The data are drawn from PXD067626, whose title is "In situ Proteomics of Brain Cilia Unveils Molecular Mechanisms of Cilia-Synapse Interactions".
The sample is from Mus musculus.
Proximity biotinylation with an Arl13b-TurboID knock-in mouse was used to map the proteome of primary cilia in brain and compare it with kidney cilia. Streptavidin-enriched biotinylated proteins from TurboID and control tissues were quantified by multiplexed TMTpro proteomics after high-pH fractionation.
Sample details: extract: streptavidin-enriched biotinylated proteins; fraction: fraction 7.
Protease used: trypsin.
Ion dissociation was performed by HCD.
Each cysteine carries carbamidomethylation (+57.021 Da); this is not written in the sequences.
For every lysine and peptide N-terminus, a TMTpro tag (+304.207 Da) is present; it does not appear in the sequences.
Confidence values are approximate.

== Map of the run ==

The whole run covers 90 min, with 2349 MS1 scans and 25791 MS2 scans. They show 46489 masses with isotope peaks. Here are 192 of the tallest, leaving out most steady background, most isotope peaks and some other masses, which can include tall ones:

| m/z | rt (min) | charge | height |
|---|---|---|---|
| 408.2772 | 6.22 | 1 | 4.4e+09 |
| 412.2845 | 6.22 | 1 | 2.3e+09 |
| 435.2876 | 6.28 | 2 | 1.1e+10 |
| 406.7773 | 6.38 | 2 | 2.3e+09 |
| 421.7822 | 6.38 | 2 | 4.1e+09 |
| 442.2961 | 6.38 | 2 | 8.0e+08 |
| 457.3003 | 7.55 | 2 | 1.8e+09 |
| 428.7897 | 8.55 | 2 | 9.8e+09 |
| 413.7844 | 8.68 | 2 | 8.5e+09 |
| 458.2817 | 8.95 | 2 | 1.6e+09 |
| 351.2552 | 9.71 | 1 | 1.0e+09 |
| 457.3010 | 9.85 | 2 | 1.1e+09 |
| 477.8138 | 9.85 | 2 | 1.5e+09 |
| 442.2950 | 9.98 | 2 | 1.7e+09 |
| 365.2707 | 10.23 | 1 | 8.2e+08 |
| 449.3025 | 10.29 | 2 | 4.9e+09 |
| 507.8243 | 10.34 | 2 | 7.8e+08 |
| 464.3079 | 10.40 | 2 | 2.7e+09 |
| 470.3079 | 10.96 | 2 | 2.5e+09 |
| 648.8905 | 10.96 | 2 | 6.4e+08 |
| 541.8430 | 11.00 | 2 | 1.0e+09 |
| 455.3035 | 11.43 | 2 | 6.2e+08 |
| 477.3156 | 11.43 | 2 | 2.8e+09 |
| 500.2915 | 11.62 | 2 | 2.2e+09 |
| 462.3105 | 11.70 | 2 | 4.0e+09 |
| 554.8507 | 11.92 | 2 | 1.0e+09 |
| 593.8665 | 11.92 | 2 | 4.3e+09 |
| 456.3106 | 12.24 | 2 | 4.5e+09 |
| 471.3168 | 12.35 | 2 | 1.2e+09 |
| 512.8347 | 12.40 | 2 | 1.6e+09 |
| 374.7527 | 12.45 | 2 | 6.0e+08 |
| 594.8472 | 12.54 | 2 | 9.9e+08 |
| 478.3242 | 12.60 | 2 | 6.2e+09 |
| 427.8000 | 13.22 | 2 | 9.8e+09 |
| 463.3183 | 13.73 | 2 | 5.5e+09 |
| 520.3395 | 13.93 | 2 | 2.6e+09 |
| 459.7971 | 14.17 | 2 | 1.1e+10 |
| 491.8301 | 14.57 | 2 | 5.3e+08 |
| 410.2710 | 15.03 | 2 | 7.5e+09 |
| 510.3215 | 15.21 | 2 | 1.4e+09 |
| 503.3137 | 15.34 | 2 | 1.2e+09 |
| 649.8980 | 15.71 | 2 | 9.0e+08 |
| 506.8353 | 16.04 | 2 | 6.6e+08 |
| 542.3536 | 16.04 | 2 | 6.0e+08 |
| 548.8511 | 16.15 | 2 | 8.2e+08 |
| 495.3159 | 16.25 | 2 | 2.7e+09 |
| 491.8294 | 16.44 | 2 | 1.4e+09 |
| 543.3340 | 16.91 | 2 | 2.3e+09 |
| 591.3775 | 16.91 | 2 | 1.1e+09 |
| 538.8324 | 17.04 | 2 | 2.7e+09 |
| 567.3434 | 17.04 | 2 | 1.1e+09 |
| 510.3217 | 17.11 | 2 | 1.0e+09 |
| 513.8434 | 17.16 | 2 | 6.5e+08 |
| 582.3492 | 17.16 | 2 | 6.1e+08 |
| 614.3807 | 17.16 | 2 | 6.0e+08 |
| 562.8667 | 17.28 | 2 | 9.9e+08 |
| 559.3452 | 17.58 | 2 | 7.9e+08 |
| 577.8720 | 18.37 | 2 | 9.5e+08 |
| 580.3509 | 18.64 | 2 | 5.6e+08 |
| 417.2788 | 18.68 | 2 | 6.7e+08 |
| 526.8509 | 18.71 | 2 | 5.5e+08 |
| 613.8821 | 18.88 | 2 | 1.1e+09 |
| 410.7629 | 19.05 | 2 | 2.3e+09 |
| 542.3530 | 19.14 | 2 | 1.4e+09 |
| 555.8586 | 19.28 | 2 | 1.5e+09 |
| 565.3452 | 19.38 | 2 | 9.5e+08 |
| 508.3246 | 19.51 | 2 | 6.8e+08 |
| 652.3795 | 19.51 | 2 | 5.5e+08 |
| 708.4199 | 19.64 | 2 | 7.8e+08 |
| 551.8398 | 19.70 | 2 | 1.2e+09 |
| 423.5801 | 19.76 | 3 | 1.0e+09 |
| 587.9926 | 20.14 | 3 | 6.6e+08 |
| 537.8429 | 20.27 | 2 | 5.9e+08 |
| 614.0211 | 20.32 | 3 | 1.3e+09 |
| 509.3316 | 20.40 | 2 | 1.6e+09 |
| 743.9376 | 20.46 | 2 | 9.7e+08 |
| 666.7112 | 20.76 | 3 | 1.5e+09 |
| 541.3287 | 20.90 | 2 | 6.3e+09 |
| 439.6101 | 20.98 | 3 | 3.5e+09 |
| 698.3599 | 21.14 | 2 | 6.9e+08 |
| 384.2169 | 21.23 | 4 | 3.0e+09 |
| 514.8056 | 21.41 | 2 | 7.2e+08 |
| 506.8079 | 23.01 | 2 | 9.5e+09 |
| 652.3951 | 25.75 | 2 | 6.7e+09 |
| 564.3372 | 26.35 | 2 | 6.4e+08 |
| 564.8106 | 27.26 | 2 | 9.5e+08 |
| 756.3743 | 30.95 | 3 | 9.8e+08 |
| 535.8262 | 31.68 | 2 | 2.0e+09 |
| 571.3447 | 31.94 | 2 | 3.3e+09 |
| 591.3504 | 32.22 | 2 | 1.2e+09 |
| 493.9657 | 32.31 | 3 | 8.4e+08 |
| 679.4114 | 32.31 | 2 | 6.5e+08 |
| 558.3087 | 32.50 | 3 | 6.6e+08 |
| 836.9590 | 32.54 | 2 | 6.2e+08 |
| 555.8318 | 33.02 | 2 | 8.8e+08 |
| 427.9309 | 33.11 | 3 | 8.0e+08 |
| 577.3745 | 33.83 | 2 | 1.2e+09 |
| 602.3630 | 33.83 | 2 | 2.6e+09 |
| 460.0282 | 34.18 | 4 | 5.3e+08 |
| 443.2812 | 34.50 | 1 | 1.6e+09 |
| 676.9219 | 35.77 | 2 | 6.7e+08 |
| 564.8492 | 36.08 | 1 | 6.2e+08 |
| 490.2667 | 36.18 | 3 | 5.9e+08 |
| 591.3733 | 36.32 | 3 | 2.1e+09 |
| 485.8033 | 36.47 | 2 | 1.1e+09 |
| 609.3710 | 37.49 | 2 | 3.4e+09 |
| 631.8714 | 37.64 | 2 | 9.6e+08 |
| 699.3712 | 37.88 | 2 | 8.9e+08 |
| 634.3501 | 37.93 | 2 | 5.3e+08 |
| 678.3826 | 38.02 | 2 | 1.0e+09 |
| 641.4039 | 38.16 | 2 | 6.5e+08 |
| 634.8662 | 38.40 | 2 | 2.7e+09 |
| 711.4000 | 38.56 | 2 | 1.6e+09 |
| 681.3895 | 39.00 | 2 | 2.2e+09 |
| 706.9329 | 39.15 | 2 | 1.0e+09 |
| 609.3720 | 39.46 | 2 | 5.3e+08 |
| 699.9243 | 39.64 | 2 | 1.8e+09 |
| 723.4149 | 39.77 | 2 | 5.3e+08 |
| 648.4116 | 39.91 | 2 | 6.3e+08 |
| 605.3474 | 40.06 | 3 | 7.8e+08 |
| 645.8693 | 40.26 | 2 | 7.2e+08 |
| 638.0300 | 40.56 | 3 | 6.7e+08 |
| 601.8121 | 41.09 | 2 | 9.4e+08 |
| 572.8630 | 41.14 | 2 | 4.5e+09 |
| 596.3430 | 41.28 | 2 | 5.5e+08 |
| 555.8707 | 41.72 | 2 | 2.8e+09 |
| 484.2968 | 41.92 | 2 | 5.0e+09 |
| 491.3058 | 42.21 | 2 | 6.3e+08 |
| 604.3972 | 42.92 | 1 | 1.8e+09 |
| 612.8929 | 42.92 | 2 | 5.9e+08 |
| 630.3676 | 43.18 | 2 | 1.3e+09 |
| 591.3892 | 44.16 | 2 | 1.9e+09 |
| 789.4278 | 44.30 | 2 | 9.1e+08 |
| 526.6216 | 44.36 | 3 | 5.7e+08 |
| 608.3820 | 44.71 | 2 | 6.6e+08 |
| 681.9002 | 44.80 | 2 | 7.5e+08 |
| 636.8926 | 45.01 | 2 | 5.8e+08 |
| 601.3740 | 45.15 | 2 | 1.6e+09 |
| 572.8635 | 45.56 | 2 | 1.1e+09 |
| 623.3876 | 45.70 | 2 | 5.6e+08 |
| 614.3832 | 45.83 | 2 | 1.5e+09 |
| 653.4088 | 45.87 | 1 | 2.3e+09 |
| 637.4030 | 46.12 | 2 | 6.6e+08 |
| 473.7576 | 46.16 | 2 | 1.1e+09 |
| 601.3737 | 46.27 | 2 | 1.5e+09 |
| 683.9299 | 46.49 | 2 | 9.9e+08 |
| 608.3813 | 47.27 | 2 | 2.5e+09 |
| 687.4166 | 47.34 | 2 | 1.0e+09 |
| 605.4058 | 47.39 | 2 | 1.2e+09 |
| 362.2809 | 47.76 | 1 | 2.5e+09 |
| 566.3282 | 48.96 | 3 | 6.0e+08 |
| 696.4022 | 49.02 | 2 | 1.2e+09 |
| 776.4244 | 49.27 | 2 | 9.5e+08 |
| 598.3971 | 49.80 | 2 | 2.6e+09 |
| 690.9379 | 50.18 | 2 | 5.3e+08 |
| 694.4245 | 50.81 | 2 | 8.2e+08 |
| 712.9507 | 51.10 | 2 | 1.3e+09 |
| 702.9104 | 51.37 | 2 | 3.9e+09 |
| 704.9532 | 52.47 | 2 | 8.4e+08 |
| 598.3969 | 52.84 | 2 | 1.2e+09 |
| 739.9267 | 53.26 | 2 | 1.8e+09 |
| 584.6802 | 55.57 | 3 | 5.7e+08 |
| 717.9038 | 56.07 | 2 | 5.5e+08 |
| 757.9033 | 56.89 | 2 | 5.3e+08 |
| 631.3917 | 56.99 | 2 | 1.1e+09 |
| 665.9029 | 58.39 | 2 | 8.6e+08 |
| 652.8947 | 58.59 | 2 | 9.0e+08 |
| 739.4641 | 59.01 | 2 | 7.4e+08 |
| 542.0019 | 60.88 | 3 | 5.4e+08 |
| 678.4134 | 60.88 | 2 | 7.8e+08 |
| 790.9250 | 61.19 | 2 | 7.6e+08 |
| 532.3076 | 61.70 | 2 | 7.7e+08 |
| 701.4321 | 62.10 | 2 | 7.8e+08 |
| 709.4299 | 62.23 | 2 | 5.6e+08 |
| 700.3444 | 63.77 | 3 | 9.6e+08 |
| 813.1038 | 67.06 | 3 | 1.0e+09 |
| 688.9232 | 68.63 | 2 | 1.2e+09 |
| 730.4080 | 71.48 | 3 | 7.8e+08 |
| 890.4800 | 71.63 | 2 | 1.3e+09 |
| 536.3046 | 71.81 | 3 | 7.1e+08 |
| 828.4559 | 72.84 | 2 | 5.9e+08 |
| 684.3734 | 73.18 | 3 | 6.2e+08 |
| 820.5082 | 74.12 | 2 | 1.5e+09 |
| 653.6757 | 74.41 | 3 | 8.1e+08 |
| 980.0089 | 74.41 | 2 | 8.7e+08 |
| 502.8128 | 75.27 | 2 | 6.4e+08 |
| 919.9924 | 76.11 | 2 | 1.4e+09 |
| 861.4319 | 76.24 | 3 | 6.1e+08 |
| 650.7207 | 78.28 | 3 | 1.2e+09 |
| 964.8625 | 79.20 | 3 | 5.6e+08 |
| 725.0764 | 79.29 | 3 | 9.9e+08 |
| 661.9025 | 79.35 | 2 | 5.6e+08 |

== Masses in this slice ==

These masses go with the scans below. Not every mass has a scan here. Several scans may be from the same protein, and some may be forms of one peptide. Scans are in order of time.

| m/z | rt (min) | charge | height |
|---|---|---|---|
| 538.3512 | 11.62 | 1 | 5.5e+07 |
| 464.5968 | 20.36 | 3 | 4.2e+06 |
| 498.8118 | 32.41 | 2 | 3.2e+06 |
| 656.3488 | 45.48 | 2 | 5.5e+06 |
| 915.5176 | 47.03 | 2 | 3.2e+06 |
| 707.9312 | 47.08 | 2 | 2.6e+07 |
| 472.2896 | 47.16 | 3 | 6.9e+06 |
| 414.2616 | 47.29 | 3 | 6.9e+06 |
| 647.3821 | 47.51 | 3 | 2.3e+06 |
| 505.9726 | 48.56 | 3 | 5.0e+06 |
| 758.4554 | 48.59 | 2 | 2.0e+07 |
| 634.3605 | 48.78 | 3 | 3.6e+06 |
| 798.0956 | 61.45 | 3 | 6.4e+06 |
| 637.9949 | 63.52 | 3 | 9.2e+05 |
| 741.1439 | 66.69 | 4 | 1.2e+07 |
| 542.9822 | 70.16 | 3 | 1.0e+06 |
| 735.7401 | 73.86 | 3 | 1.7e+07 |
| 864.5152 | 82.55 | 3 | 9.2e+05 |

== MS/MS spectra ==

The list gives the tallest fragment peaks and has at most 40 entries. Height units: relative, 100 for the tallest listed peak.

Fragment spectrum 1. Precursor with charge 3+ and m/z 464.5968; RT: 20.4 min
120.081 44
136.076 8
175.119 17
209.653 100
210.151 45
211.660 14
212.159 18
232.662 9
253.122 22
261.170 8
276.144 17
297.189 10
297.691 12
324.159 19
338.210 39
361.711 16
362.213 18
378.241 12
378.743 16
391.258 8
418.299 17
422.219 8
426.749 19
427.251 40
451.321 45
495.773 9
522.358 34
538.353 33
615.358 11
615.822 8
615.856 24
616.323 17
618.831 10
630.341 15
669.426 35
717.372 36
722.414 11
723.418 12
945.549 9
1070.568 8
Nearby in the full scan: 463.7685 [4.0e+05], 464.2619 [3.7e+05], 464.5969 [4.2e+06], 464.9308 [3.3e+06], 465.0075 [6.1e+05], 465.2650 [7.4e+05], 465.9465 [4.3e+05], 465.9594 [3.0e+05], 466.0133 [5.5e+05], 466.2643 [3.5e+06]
ID: RVDSPMLNR
P(correct): 90%
Annotated peaks:
* 175.12 = y1+
* 338.21 = b3++
* 495.77 = b6++
* 630.34 = y5+
* 717.37 = y6+

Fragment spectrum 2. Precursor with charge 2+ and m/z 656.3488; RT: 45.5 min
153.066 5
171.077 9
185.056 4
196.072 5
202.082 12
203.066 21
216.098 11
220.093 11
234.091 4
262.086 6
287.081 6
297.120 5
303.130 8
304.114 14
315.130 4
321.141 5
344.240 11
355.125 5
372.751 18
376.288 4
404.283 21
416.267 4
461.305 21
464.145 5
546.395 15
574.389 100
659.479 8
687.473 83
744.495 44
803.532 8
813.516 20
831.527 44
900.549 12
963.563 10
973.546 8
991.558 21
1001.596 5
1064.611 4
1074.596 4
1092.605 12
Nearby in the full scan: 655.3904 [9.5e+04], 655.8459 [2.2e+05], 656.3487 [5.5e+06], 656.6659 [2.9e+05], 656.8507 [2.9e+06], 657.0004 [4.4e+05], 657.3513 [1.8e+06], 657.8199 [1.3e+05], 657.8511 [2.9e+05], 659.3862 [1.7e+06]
ID: VGLIGSCTNS
P(correct): 99%
Annotated peaks:
* 202.08 = y2-H2O+
* 203.07 = y2-NH3+
* 216.10 = TN internal
* 220.09 = y2+
* 234.09 = CT-CO internal
* 262.09 = CT internal
* 303.13 = y3-H2O+
* 304.11 = y3-NH3+
* 321.14 = y3+
* 376.29 = a1+
* 404.28 = b1+
* 461.31 = b2+
* 464.15 = y4-NH3+
* 546.40 = a3+
* 574.39 = b3+
* 659.48 = a4+
* 687.47 = b4+
* 744.50 = b5+
* 803.53 = a6+
* 813.52 = b6-H2O+
* 831.53 = b6+
* 963.56 = a7+
* 973.55 = b7-H2O+
* 991.56 = b7+
* 1064.61 = a8+
* 1074.60 = b8-H2O+
* 1092.61 = b8+

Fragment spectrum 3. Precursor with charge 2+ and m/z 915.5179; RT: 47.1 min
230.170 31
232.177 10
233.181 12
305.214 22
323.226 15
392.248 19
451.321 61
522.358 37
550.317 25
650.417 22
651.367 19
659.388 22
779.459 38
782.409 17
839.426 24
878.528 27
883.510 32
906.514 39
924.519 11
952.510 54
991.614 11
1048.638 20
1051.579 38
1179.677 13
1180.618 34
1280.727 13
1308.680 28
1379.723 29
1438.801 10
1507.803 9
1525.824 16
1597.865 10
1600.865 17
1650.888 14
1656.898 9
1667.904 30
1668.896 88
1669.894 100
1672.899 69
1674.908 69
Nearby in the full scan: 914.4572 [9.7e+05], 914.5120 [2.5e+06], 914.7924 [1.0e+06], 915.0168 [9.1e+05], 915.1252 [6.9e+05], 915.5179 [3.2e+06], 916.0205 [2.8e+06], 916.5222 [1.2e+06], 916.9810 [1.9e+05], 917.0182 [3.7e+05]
ID: SGTTMGLVEQAK
P(correct): 99%
Annotated peaks:
* 305.21 = cleaved tag
* 392.25 = b1+
* 451.32 = y1+
* 522.36 = y2+
* 550.32 = b3+
* 650.42 = y3+
* 651.37 = b4+
* 779.46 = y4+
* 782.41 = b5+
* 839.43 = b6+
* 878.53 = y5+
* 906.51 = parent-H2O++
* 924.52 = a7+
* 952.51 = b7+
* 991.61 = y6+
* 1048.64 = y7+
* 1051.58 = b8+
* 1179.68 = y8+
* 1180.62 = b9+
* 1280.73 = y9+
* 1308.68 = b10+
* 1379.72 = b11+
* 1438.80 = y11+

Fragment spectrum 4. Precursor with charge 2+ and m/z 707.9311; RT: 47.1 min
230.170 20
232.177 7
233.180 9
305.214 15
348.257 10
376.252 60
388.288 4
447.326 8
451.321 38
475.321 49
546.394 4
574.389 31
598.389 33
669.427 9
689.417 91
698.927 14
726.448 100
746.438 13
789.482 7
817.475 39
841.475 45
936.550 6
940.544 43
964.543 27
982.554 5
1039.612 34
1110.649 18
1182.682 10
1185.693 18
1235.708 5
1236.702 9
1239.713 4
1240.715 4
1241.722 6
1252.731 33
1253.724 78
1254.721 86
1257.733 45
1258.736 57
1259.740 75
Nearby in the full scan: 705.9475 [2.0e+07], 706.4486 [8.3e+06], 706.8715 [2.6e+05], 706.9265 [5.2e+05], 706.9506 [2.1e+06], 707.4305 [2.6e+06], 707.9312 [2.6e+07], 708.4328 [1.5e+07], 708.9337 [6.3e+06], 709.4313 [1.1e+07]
ID: AVVDGAFK
P(correct): 99%
Annotated peaks:
* 305.21 = cleaved tag
* 348.26 = a1+
* 376.25 = b1+
* 447.33 = a2+
* 451.32 = y1+
* 475.32 = b2+
* 546.39 = a3+
* 574.39 = b3+
* 598.39 = y2+
* 669.43 = y3+
* 689.42 = b4+
* 698.93 = parent-H2O++
* 726.45 = y4+
* 746.44 = b5+
* 789.48 = a6+
* 817.48 = b6+
* 841.48 = y5+
* 936.55 = a7+
* 940.54 = y6+
* 964.54 = b7+
* 1039.61 = y7+

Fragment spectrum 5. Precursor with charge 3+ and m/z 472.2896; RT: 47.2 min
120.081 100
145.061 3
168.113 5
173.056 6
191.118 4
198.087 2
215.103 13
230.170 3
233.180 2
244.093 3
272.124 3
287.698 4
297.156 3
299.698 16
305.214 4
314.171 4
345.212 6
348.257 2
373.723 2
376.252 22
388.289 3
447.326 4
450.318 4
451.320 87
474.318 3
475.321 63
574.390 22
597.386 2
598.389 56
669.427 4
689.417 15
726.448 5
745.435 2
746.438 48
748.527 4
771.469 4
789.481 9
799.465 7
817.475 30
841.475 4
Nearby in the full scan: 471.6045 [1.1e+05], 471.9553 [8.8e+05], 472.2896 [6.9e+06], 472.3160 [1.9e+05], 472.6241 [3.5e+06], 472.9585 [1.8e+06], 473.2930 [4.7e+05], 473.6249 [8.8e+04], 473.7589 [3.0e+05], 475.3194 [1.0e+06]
Same neutral mass as scan 4, at another charge and at about the same time. Recurring here: scan 4's b4+, b5+, b6+, y1+, y2+, y3+, y4+ and y5+.
ID: AVVDGAFK
P(correct): 99%
Annotated peaks:
* 120.08 = F immonium
* 145.06 = DG-CO internal
* 173.06 = DG internal
* 215.10 = VD internal
* 244.09 = DGA internal
* 272.12 = VDG internal
* 299.70 = y2++
* 305.21 = cleaved tag
* 314.17 = VVD internal
* 348.26 = a1+
* 376.25 = b1+
* 447.33 = a2+
* 451.32 = y1+
* 475.32 = b2+
* 574.39 = b3+
* 598.39 = y2+
* 669.43 = y3+
* 689.42 = b4+
* 726.45 = y4+
* 746.44 = b5+
* 789.48 = a6+
* 799.47 = b6-H2O+
* 817.48 = b6+
* 841.48 = y5+

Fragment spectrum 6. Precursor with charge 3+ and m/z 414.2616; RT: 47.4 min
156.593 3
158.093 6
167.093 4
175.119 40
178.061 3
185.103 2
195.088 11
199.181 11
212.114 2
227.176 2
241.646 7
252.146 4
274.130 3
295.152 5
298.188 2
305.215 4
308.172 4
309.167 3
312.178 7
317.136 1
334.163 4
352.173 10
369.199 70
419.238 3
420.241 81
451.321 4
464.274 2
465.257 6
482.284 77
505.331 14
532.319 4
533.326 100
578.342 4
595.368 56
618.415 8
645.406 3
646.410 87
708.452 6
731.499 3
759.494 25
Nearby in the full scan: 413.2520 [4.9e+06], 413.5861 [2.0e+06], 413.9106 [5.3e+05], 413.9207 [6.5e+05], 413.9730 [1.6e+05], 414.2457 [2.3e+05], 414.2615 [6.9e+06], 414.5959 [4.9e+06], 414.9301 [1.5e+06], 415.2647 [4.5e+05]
ID: DILLIGHR
P(correct): 99%
Annotated peaks:
* 156.59 = y2++
* 158.09 = y1-NH3+
* 167.09 = GH-CO internal
* 175.12 = y1+
* 185.10 = y3++
* 195.09 = GH internal
* 199.18 = IL-CO internal
* 227.18 = IL internal
* 241.65 = y4++
* 295.15 = y2-NH3+
* 298.19 = y5++
* 305.22 = cleaved tag
* 308.17 = IGH internal
* 312.18 = y2+
* 352.17 = y3-NH3+
* 369.20 = y3+
* 420.24 = b1+
* 464.27 = y4-H2O+
* 465.26 = y4-NH3+
* 482.28 = y4+
* 505.33 = a2+
* 533.33 = b2+
* 578.34 = y5-NH3+
* 595.37 = y5+
* 618.42 = a3+
* 646.41 = b3+
* 708.45 = y6+
* 731.50 = a4+
* 759.49 = b4+

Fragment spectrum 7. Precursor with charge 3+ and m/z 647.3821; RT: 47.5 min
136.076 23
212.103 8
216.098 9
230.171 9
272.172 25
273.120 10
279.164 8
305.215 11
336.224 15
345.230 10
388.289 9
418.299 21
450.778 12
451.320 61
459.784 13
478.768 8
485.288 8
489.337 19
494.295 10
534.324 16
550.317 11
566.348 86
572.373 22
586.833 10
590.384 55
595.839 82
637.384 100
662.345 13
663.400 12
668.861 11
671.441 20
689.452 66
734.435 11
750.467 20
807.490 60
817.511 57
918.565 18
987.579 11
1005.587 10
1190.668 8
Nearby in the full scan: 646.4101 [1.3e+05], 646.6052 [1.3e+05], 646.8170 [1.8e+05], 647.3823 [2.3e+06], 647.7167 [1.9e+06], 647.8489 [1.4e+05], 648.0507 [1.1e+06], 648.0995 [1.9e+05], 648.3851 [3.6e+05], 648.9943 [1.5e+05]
ID: IATVQTSQGLADK
P(correct): 99%
Annotated peaks:
* 216.10 = SQ internal
* 273.12 = SQG internal
* 305.22 = cleaved tag
* 418.30 = b1+
* 451.32 = y1+
* 489.34 = b2+
* 566.35 = y2+
* 572.37 = b3-H2O+
* 590.38 = b3+
* 637.38 = y3+
* 671.44 = b4-H2O+
* 689.45 = b4+
* 750.47 = y4+
* 807.49 = y5+
* 817.51 = b5+
* 918.57 = b6+
* 987.58 = b7-H2O+
* 1005.59 = b7+
* 1190.67 = b9+

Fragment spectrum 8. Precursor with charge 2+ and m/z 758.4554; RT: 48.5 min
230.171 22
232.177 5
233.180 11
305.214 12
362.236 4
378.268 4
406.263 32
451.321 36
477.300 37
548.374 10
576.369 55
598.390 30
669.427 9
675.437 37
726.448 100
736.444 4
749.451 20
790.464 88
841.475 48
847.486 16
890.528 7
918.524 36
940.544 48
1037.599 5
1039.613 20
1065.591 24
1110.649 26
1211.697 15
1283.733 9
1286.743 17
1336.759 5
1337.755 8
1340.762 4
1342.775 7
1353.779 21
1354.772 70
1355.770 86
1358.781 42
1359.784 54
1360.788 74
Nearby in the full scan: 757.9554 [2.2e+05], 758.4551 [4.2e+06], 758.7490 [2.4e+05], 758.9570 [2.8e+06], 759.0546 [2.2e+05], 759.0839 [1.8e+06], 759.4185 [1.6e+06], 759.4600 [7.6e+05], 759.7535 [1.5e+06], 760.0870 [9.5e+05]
Compared with scan 4, the neutral mass is about 101.05 Da heavier. Recurring here: that scan's y1+, y2+, y3+, y4+, y5+, y6+ and y7+. Shifted by that mass: scan 4's b1+ to 477.30 (b2+ here), b2+ to 576.37 (b3+ here), b3+ to 675.44 (b4+ here), b4+ to 790.46 (b5+ here), b5+ to 847.49 (b6+ here).
ID: TAVVDGAFK
P(correct): 99%
Annotated peaks:
* 305.21 = cleaved tag
* 378.27 = a1+
* 406.26 = b1+
* 451.32 = y1+
* 477.30 = b2+
* 548.37 = a3+
* 576.37 = b3+
* 598.39 = y2+
* 669.43 = y3+
* 675.44 = b4+
* 726.45 = y4+
* 749.45 = parent-H2O++
* 790.46 = b5+
* 841.48 = y5+
* 847.49 = b6+
* 890.53 = a7+
* 918.52 = b7+
* 940.54 = y6+
* 1037.60 = a8+
* 1039.61 = y7+
* 1065.59 = b8+
* 1110.65 = y8+

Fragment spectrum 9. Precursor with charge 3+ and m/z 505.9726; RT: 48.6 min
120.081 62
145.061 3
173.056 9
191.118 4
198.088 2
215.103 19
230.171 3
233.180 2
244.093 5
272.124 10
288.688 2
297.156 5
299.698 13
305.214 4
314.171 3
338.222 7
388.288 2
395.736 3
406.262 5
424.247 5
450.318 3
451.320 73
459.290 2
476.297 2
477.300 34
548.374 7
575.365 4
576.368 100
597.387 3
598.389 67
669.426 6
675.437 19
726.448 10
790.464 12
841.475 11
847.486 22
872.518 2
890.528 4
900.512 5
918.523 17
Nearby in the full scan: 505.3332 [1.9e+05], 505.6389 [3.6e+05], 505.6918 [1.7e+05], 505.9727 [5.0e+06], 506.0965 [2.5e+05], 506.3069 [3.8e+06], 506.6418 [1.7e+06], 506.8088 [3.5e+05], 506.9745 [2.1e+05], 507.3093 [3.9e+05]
The same neutral mass as scan 8, in a different charge state and at about the same time. The peaks in common include scan 8's b5+, b6+, b7+, y1+, y2+, y3+, y4+ and y5+.
ID: TAVVDGAFK
P(correct): 99%
Annotated peaks:
* 120.08 = F immonium
* 145.06 = DG-CO internal
* 173.06 = DG internal
* 215.10 = VD internal
* 244.09 = DGA internal
* 272.12 = VDG internal
* 299.70 = y2++
* 305.21 = cleaved tag
* 314.17 = VVD internal
* 406.26 = b1+
* 451.32 = y1+
* 459.29 = b2-H2O+
* 477.30 = b2+
* 548.37 = a3+
* 576.37 = b3+
* 598.39 = y2+
* 669.43 = y3+
* 675.44 = b4+
* 726.45 = y4+
* 790.46 = b5+
* 841.48 = y5+
* 847.49 = b6+
* 890.53 = a7+
* 900.51 = b7-H2O+
* 918.52 = b7+

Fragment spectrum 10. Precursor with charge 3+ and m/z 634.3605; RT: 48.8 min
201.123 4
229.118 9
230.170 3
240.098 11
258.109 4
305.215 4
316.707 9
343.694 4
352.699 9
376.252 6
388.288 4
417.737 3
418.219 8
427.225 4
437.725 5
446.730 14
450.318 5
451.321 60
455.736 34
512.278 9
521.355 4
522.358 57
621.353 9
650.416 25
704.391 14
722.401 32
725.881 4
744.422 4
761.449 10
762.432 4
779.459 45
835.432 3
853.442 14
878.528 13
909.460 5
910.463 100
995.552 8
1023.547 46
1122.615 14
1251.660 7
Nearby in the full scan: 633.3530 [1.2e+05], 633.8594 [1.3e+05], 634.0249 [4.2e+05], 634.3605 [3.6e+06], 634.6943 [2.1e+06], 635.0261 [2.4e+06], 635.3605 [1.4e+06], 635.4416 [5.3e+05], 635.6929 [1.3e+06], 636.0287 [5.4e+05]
Against scan 3, the neutral mass is about 71.04 Da heavier. Recurring here: scan 3's y1+, y2+, y3+, y4+ and y5+. Moved by the same mass: that scan's b3+ to 621.35 (b4+ here), b4+ to 722.40 (b5+ here), b5+ to 853.44 (b6+ here), b6+ to 910.46 (b7+ here), b7+ to 1023.55 (b8+ here).
ID: ASGTTMGLVEQAK
P(correct): 99%
Annotated peaks:
* 201.12 = VE-CO internal
* 229.12 = VE internal
* 240.10 = EQ-H2O internal
* 258.11 = EQ internal
* 305.22 = cleaved tag
* 376.25 = b1+
* 451.32 = y1+
* 522.36 = y2+
* 621.35 = b4+
* 650.42 = y3+
* 704.39 = b5-H2O+
* 722.40 = b5+
* 761.45 = y4-H2O+
* 762.43 = y4-NH3+
* 779.46 = y4+
* 835.43 = b6-H2O+
* 853.44 = b6+
* 878.53 = y5+
* 910.46 = b7+
* 995.55 = a8+
* 1023.55 = b8+
* 1122.62 = b9+
* 1251.66 = b10+

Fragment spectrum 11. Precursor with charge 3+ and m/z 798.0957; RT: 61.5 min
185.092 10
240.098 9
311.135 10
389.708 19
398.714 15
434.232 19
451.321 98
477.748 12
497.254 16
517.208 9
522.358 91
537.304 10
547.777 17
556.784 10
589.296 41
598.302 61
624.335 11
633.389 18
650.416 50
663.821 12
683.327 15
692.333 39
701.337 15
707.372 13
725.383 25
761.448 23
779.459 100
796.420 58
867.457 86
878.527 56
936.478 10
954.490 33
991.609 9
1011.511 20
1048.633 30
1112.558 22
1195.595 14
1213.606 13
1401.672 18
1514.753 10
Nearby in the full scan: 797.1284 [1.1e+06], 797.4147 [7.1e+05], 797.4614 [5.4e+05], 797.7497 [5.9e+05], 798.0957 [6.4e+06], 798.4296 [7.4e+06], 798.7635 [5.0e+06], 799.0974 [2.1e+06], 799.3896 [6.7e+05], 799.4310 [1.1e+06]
Compared with scan 10, the neutral mass is about 491.21 Da heavier. The peaks in common include that scan's y1+, y2+, y3+, y4+ and y5+. Moved by the same mass: scan 10's b1+ to 867.46 (b6+ here), b4+ to 1112.56 (b9+ here), b5+ to 1213.61 (b10+ here), b7+ to 1401.67 (b12+ here), b8+ to 1514.75 (b13+ here).
ID: TMSTAASGTTMGLVEQAK
P(correct): 99%
Annotated peaks:
* 451.32 = y1+
* 522.36 = y2+
* 537.30 = b2+
* 624.34 = b3+
* 633.39 = y3-NH3+
* 650.42 = y3+
* 707.37 = b4-H2O+
* 725.38 = b4+
* 761.45 = y4-H2O+
* 779.46 = y4+
* 796.42 = b5+
* 867.46 = b6+
* 878.53 = y5+
* 936.48 = b7-H2O+
* 954.49 = b7+
* 991.61 = y6+
* 1011.51 = b8+
* 1048.63 = y7+
* 1112.56 = b9+
* 1195.60 = b10-H2O+
* 1213.61 = b10+
* 1401.67 = b12+
* 1514.75 = b13+

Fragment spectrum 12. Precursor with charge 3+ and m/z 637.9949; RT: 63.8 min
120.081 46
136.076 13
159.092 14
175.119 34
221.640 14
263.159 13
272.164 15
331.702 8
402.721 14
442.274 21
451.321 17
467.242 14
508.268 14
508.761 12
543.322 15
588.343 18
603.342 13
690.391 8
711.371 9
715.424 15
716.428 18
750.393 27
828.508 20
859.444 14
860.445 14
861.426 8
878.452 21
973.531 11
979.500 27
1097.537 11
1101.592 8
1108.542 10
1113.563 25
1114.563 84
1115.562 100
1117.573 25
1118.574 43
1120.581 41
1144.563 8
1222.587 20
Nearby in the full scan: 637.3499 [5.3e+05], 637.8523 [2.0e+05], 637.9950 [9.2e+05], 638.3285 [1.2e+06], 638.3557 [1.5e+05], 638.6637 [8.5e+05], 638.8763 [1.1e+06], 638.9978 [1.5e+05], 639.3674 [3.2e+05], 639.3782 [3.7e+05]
ID: HTFNETQIEWFR
P(correct): 99%
Annotated peaks:
* 120.08 = F immonium
* 159.09 = W immonium
* 175.12 = y1+
* 221.64 = b1++
* 263.16 = b2-H2O++
* 272.16 = b2++
* 402.72 = b4++
* 442.27 = b1+
* 467.24 = b5++
* 508.27 = y3+
* 508.76 = b6-H2O++
* 543.32 = b2+
* 690.39 = b3+
* 750.39 = y5+
* 860.45 = y6-H2O+
* 861.43 = y6-NH3+
* 878.45 = y6+
* 979.50 = y7+
* 1108.54 = y8+
* 1144.56 = b7-H2O+
* 1222.59 = y9+

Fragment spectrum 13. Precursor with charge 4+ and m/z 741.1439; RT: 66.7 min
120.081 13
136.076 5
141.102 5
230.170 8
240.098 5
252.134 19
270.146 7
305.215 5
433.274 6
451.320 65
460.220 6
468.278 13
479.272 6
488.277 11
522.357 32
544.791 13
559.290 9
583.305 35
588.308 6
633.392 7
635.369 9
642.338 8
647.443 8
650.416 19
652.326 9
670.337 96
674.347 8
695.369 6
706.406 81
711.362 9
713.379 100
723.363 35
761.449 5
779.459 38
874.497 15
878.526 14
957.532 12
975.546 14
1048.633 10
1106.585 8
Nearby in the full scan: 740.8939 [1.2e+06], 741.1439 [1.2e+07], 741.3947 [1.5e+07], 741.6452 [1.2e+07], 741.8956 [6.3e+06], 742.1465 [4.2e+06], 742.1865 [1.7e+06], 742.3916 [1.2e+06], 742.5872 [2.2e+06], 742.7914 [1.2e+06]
Compared with scan 11, the neutral mass is about 569.28 Da heavier. The peaks in common include that scan's y1+, y2+, y3+, y4+, y5+ and y7+. Moved by the same mass: that scan's b2+ to 1106.59 (b8+ here).
ID: QTTAPATMSTAASGTTMGLVEQAK
P(correct): 99%
Annotated peaks:
* 252.13 = TAP-H2O internal
* 270.15 = TAP internal
* 305.22 = cleaved tag
* 433.27 = b1+
* 451.32 = y1+
* 522.36 = y2+
* 633.39 = y3-NH3+
* 635.37 = b3+
* 650.42 = y3+
* 706.41 = b4+
* 761.45 = y4-H2O+
* 779.46 = y4+
* 874.50 = b6+
* 878.53 = y5+
* 957.53 = b7-H2O+
* 975.55 = b7+
* 1048.63 = y7+
* 1106.59 = b8+

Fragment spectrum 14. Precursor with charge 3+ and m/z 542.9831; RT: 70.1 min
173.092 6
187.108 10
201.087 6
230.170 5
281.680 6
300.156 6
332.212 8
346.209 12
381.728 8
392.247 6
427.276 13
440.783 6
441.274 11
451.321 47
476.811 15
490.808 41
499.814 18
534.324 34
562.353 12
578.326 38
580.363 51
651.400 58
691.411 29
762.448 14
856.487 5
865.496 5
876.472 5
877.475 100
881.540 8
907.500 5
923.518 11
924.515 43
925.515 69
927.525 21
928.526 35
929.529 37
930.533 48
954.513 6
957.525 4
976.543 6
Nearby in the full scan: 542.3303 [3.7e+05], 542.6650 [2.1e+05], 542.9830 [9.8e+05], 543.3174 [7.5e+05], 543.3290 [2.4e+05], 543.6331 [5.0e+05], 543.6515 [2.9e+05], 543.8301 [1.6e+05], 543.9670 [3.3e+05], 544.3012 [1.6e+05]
ID: SWLADVAEK
P(correct): 99%
Annotated peaks:
* 173.09 = AE-CO internal
* 201.09 = AE internal
* 281.68 = y2-H2O++
* 300.16 = LAD internal
* 392.25 = b1+
* 451.32 = y1+
* 562.35 = y2-H2O+
* 578.33 = b2+
* 580.36 = y2+
* 651.40 = y3+
* 691.41 = b3+
* 762.45 = b4+
* 865.50 = y5+
* 877.48 = b5+
* 976.54 = b6+

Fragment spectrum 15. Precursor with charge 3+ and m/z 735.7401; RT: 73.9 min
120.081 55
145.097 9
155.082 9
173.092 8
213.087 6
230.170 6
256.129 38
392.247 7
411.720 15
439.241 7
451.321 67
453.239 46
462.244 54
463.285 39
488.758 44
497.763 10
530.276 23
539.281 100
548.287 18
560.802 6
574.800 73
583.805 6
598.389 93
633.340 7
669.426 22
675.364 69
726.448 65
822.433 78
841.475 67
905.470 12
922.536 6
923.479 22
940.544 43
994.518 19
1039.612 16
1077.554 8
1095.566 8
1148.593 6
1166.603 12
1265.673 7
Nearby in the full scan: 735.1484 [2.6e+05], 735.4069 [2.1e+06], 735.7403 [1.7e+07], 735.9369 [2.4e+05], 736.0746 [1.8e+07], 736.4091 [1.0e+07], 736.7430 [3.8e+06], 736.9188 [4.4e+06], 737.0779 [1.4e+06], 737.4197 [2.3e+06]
Relative to scan 8, this peptide measures about 689.30 Da heavier. The peaks in common include scan 8's y1+, y2+, y3+, y4+, y5+, y6+ and y7+. Moved by the same mass: that scan's b1+ to 1095.57 (b8+ here), b2+ to 1166.60 (b9+ here), b3+ to 1265.67 (b10+ here).
ID: SAPDFTATAVVDGAFK
P(correct): 99%
Annotated peaks:
* 120.08 = F immonium
* 145.10 = TA-CO internal
* 155.08 = TA-H2O internal
* 173.09 = TA internal
* 213.09 = PD internal
* 392.25 = b1+
* 451.32 = y1+
* 463.29 = b2+
* 598.39 = y2+
* 669.43 = y3+
* 675.36 = b4+
* 726.45 = y4+
* 822.43 = b5+
* 841.48 = y5+
* 905.47 = b6-H2O+
* 922.54 = y6-H2O+
* 923.48 = b6+
* 940.54 = y6+
* 994.52 = b7+
* 1039.61 = y7+
* 1077.55 = b8-H2O+
* 1095.57 = b8+
* 1148.59 = b9-H2O+
* 1166.60 = b9+
* 1265.67 = b10+

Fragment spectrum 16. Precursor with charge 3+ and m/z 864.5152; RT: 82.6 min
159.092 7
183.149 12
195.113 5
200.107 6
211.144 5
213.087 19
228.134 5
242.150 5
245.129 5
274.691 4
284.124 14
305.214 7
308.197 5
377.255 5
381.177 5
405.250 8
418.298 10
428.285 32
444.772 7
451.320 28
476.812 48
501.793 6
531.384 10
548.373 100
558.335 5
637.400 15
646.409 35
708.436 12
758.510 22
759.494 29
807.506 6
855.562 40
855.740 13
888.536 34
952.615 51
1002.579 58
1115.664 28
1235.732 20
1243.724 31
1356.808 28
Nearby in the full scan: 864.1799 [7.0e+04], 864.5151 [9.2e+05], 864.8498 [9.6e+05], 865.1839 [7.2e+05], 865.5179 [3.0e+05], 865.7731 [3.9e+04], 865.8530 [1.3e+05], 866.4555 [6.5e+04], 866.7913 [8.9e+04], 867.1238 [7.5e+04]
ID: LLDLENIQIPDAPPPIPK
P(correct): 99%
Annotated peaks:
* 183.15 = IP-CO internal
* 195.11 = PP internal
* 211.14 = IP internal
* 213.09 = PD internal
* 228.13 = NI internal
* 242.15 = IQ internal
* 274.69 = y2++
* 284.12 = PDA internal
* 305.21 = cleaved tag
* 308.20 = PPI internal
* 381.18 = PDAP internal
* 405.25 = PPPI internal
* 418.30 = b1+
* 428.29 = y5++
* 451.32 = y1+
* 476.81 = y6++
* 531.38 = b2+
* 548.37 = y2+
* 646.41 = b3+
* 758.51 = y4+
* 759.49 = b4+
* 855.56 = y5+
* 888.54 = b5+
* 952.62 = y6+
* 1002.58 = b6+
* 1115.66 = b7+
* 1235.73 = y9+
* 1243.72 = b8+
* 1356.81 = b9+

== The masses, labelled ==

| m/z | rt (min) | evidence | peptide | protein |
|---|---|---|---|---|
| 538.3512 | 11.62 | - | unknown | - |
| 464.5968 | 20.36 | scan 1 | RVDSPMLNR | Brsk2 |
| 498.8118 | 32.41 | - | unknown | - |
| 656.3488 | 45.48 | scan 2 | VGLIGSCTNS | Aco2 |
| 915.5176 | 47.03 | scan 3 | SGTTMGLVEQAK | Camk2b |
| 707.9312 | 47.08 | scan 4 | AVVDGAFK | Prdx2 |
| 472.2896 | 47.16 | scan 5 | AVVDGAFK | Prdx2 |
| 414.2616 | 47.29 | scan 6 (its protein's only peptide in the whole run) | DILLIGHR | Pitpnc1 (rests on one peptide) |
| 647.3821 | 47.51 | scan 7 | IATVQTSQGLADK | Cad |
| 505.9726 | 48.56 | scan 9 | TAVVDGAFK | Prdx2 |
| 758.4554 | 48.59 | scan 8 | TAVVDGAFK | Prdx2 |
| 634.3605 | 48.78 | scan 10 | ASGTTMGLVEQAK | Camk2b |
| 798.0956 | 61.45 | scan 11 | TMSTAASGTTMGLVEQAK | Camk2b |
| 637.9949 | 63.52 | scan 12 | HTFNETQIEWFR | Aco2 |
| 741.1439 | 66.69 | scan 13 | QTTAPATMSTAASGTTMGLVEQAK | Camk2b |
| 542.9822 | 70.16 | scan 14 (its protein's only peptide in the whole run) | SWLADVAEK | Telo2 (rests on one peptide) |
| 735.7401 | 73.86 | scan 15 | SAPDFTATAVVDGAFK | Prdx2 |
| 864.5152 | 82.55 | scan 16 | LLDLENIQIPDAPPPIPK | Elmo1 |

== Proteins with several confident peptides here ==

- Scans 2 and 12: 2 peptides of Aconitate hydratase, mitochondrial (Aco2, Q99KI0). These scans cover residues 379-388 and 756-767 of its 780 residues.
- Scans 3, 10, 11 and 13: 4 peptides of Calcium/calmodulin-dependent protein kinase type II subunit beta (Camk2b, P28652). These scans cover residues 319-342 of its 542 residues.
- Scans 4, 5, 8, 9 and 15: 3 peptides of Peroxiredoxin-2 (Prdx2, Q61171). These scans cover residues 11-26 of its 198 residues.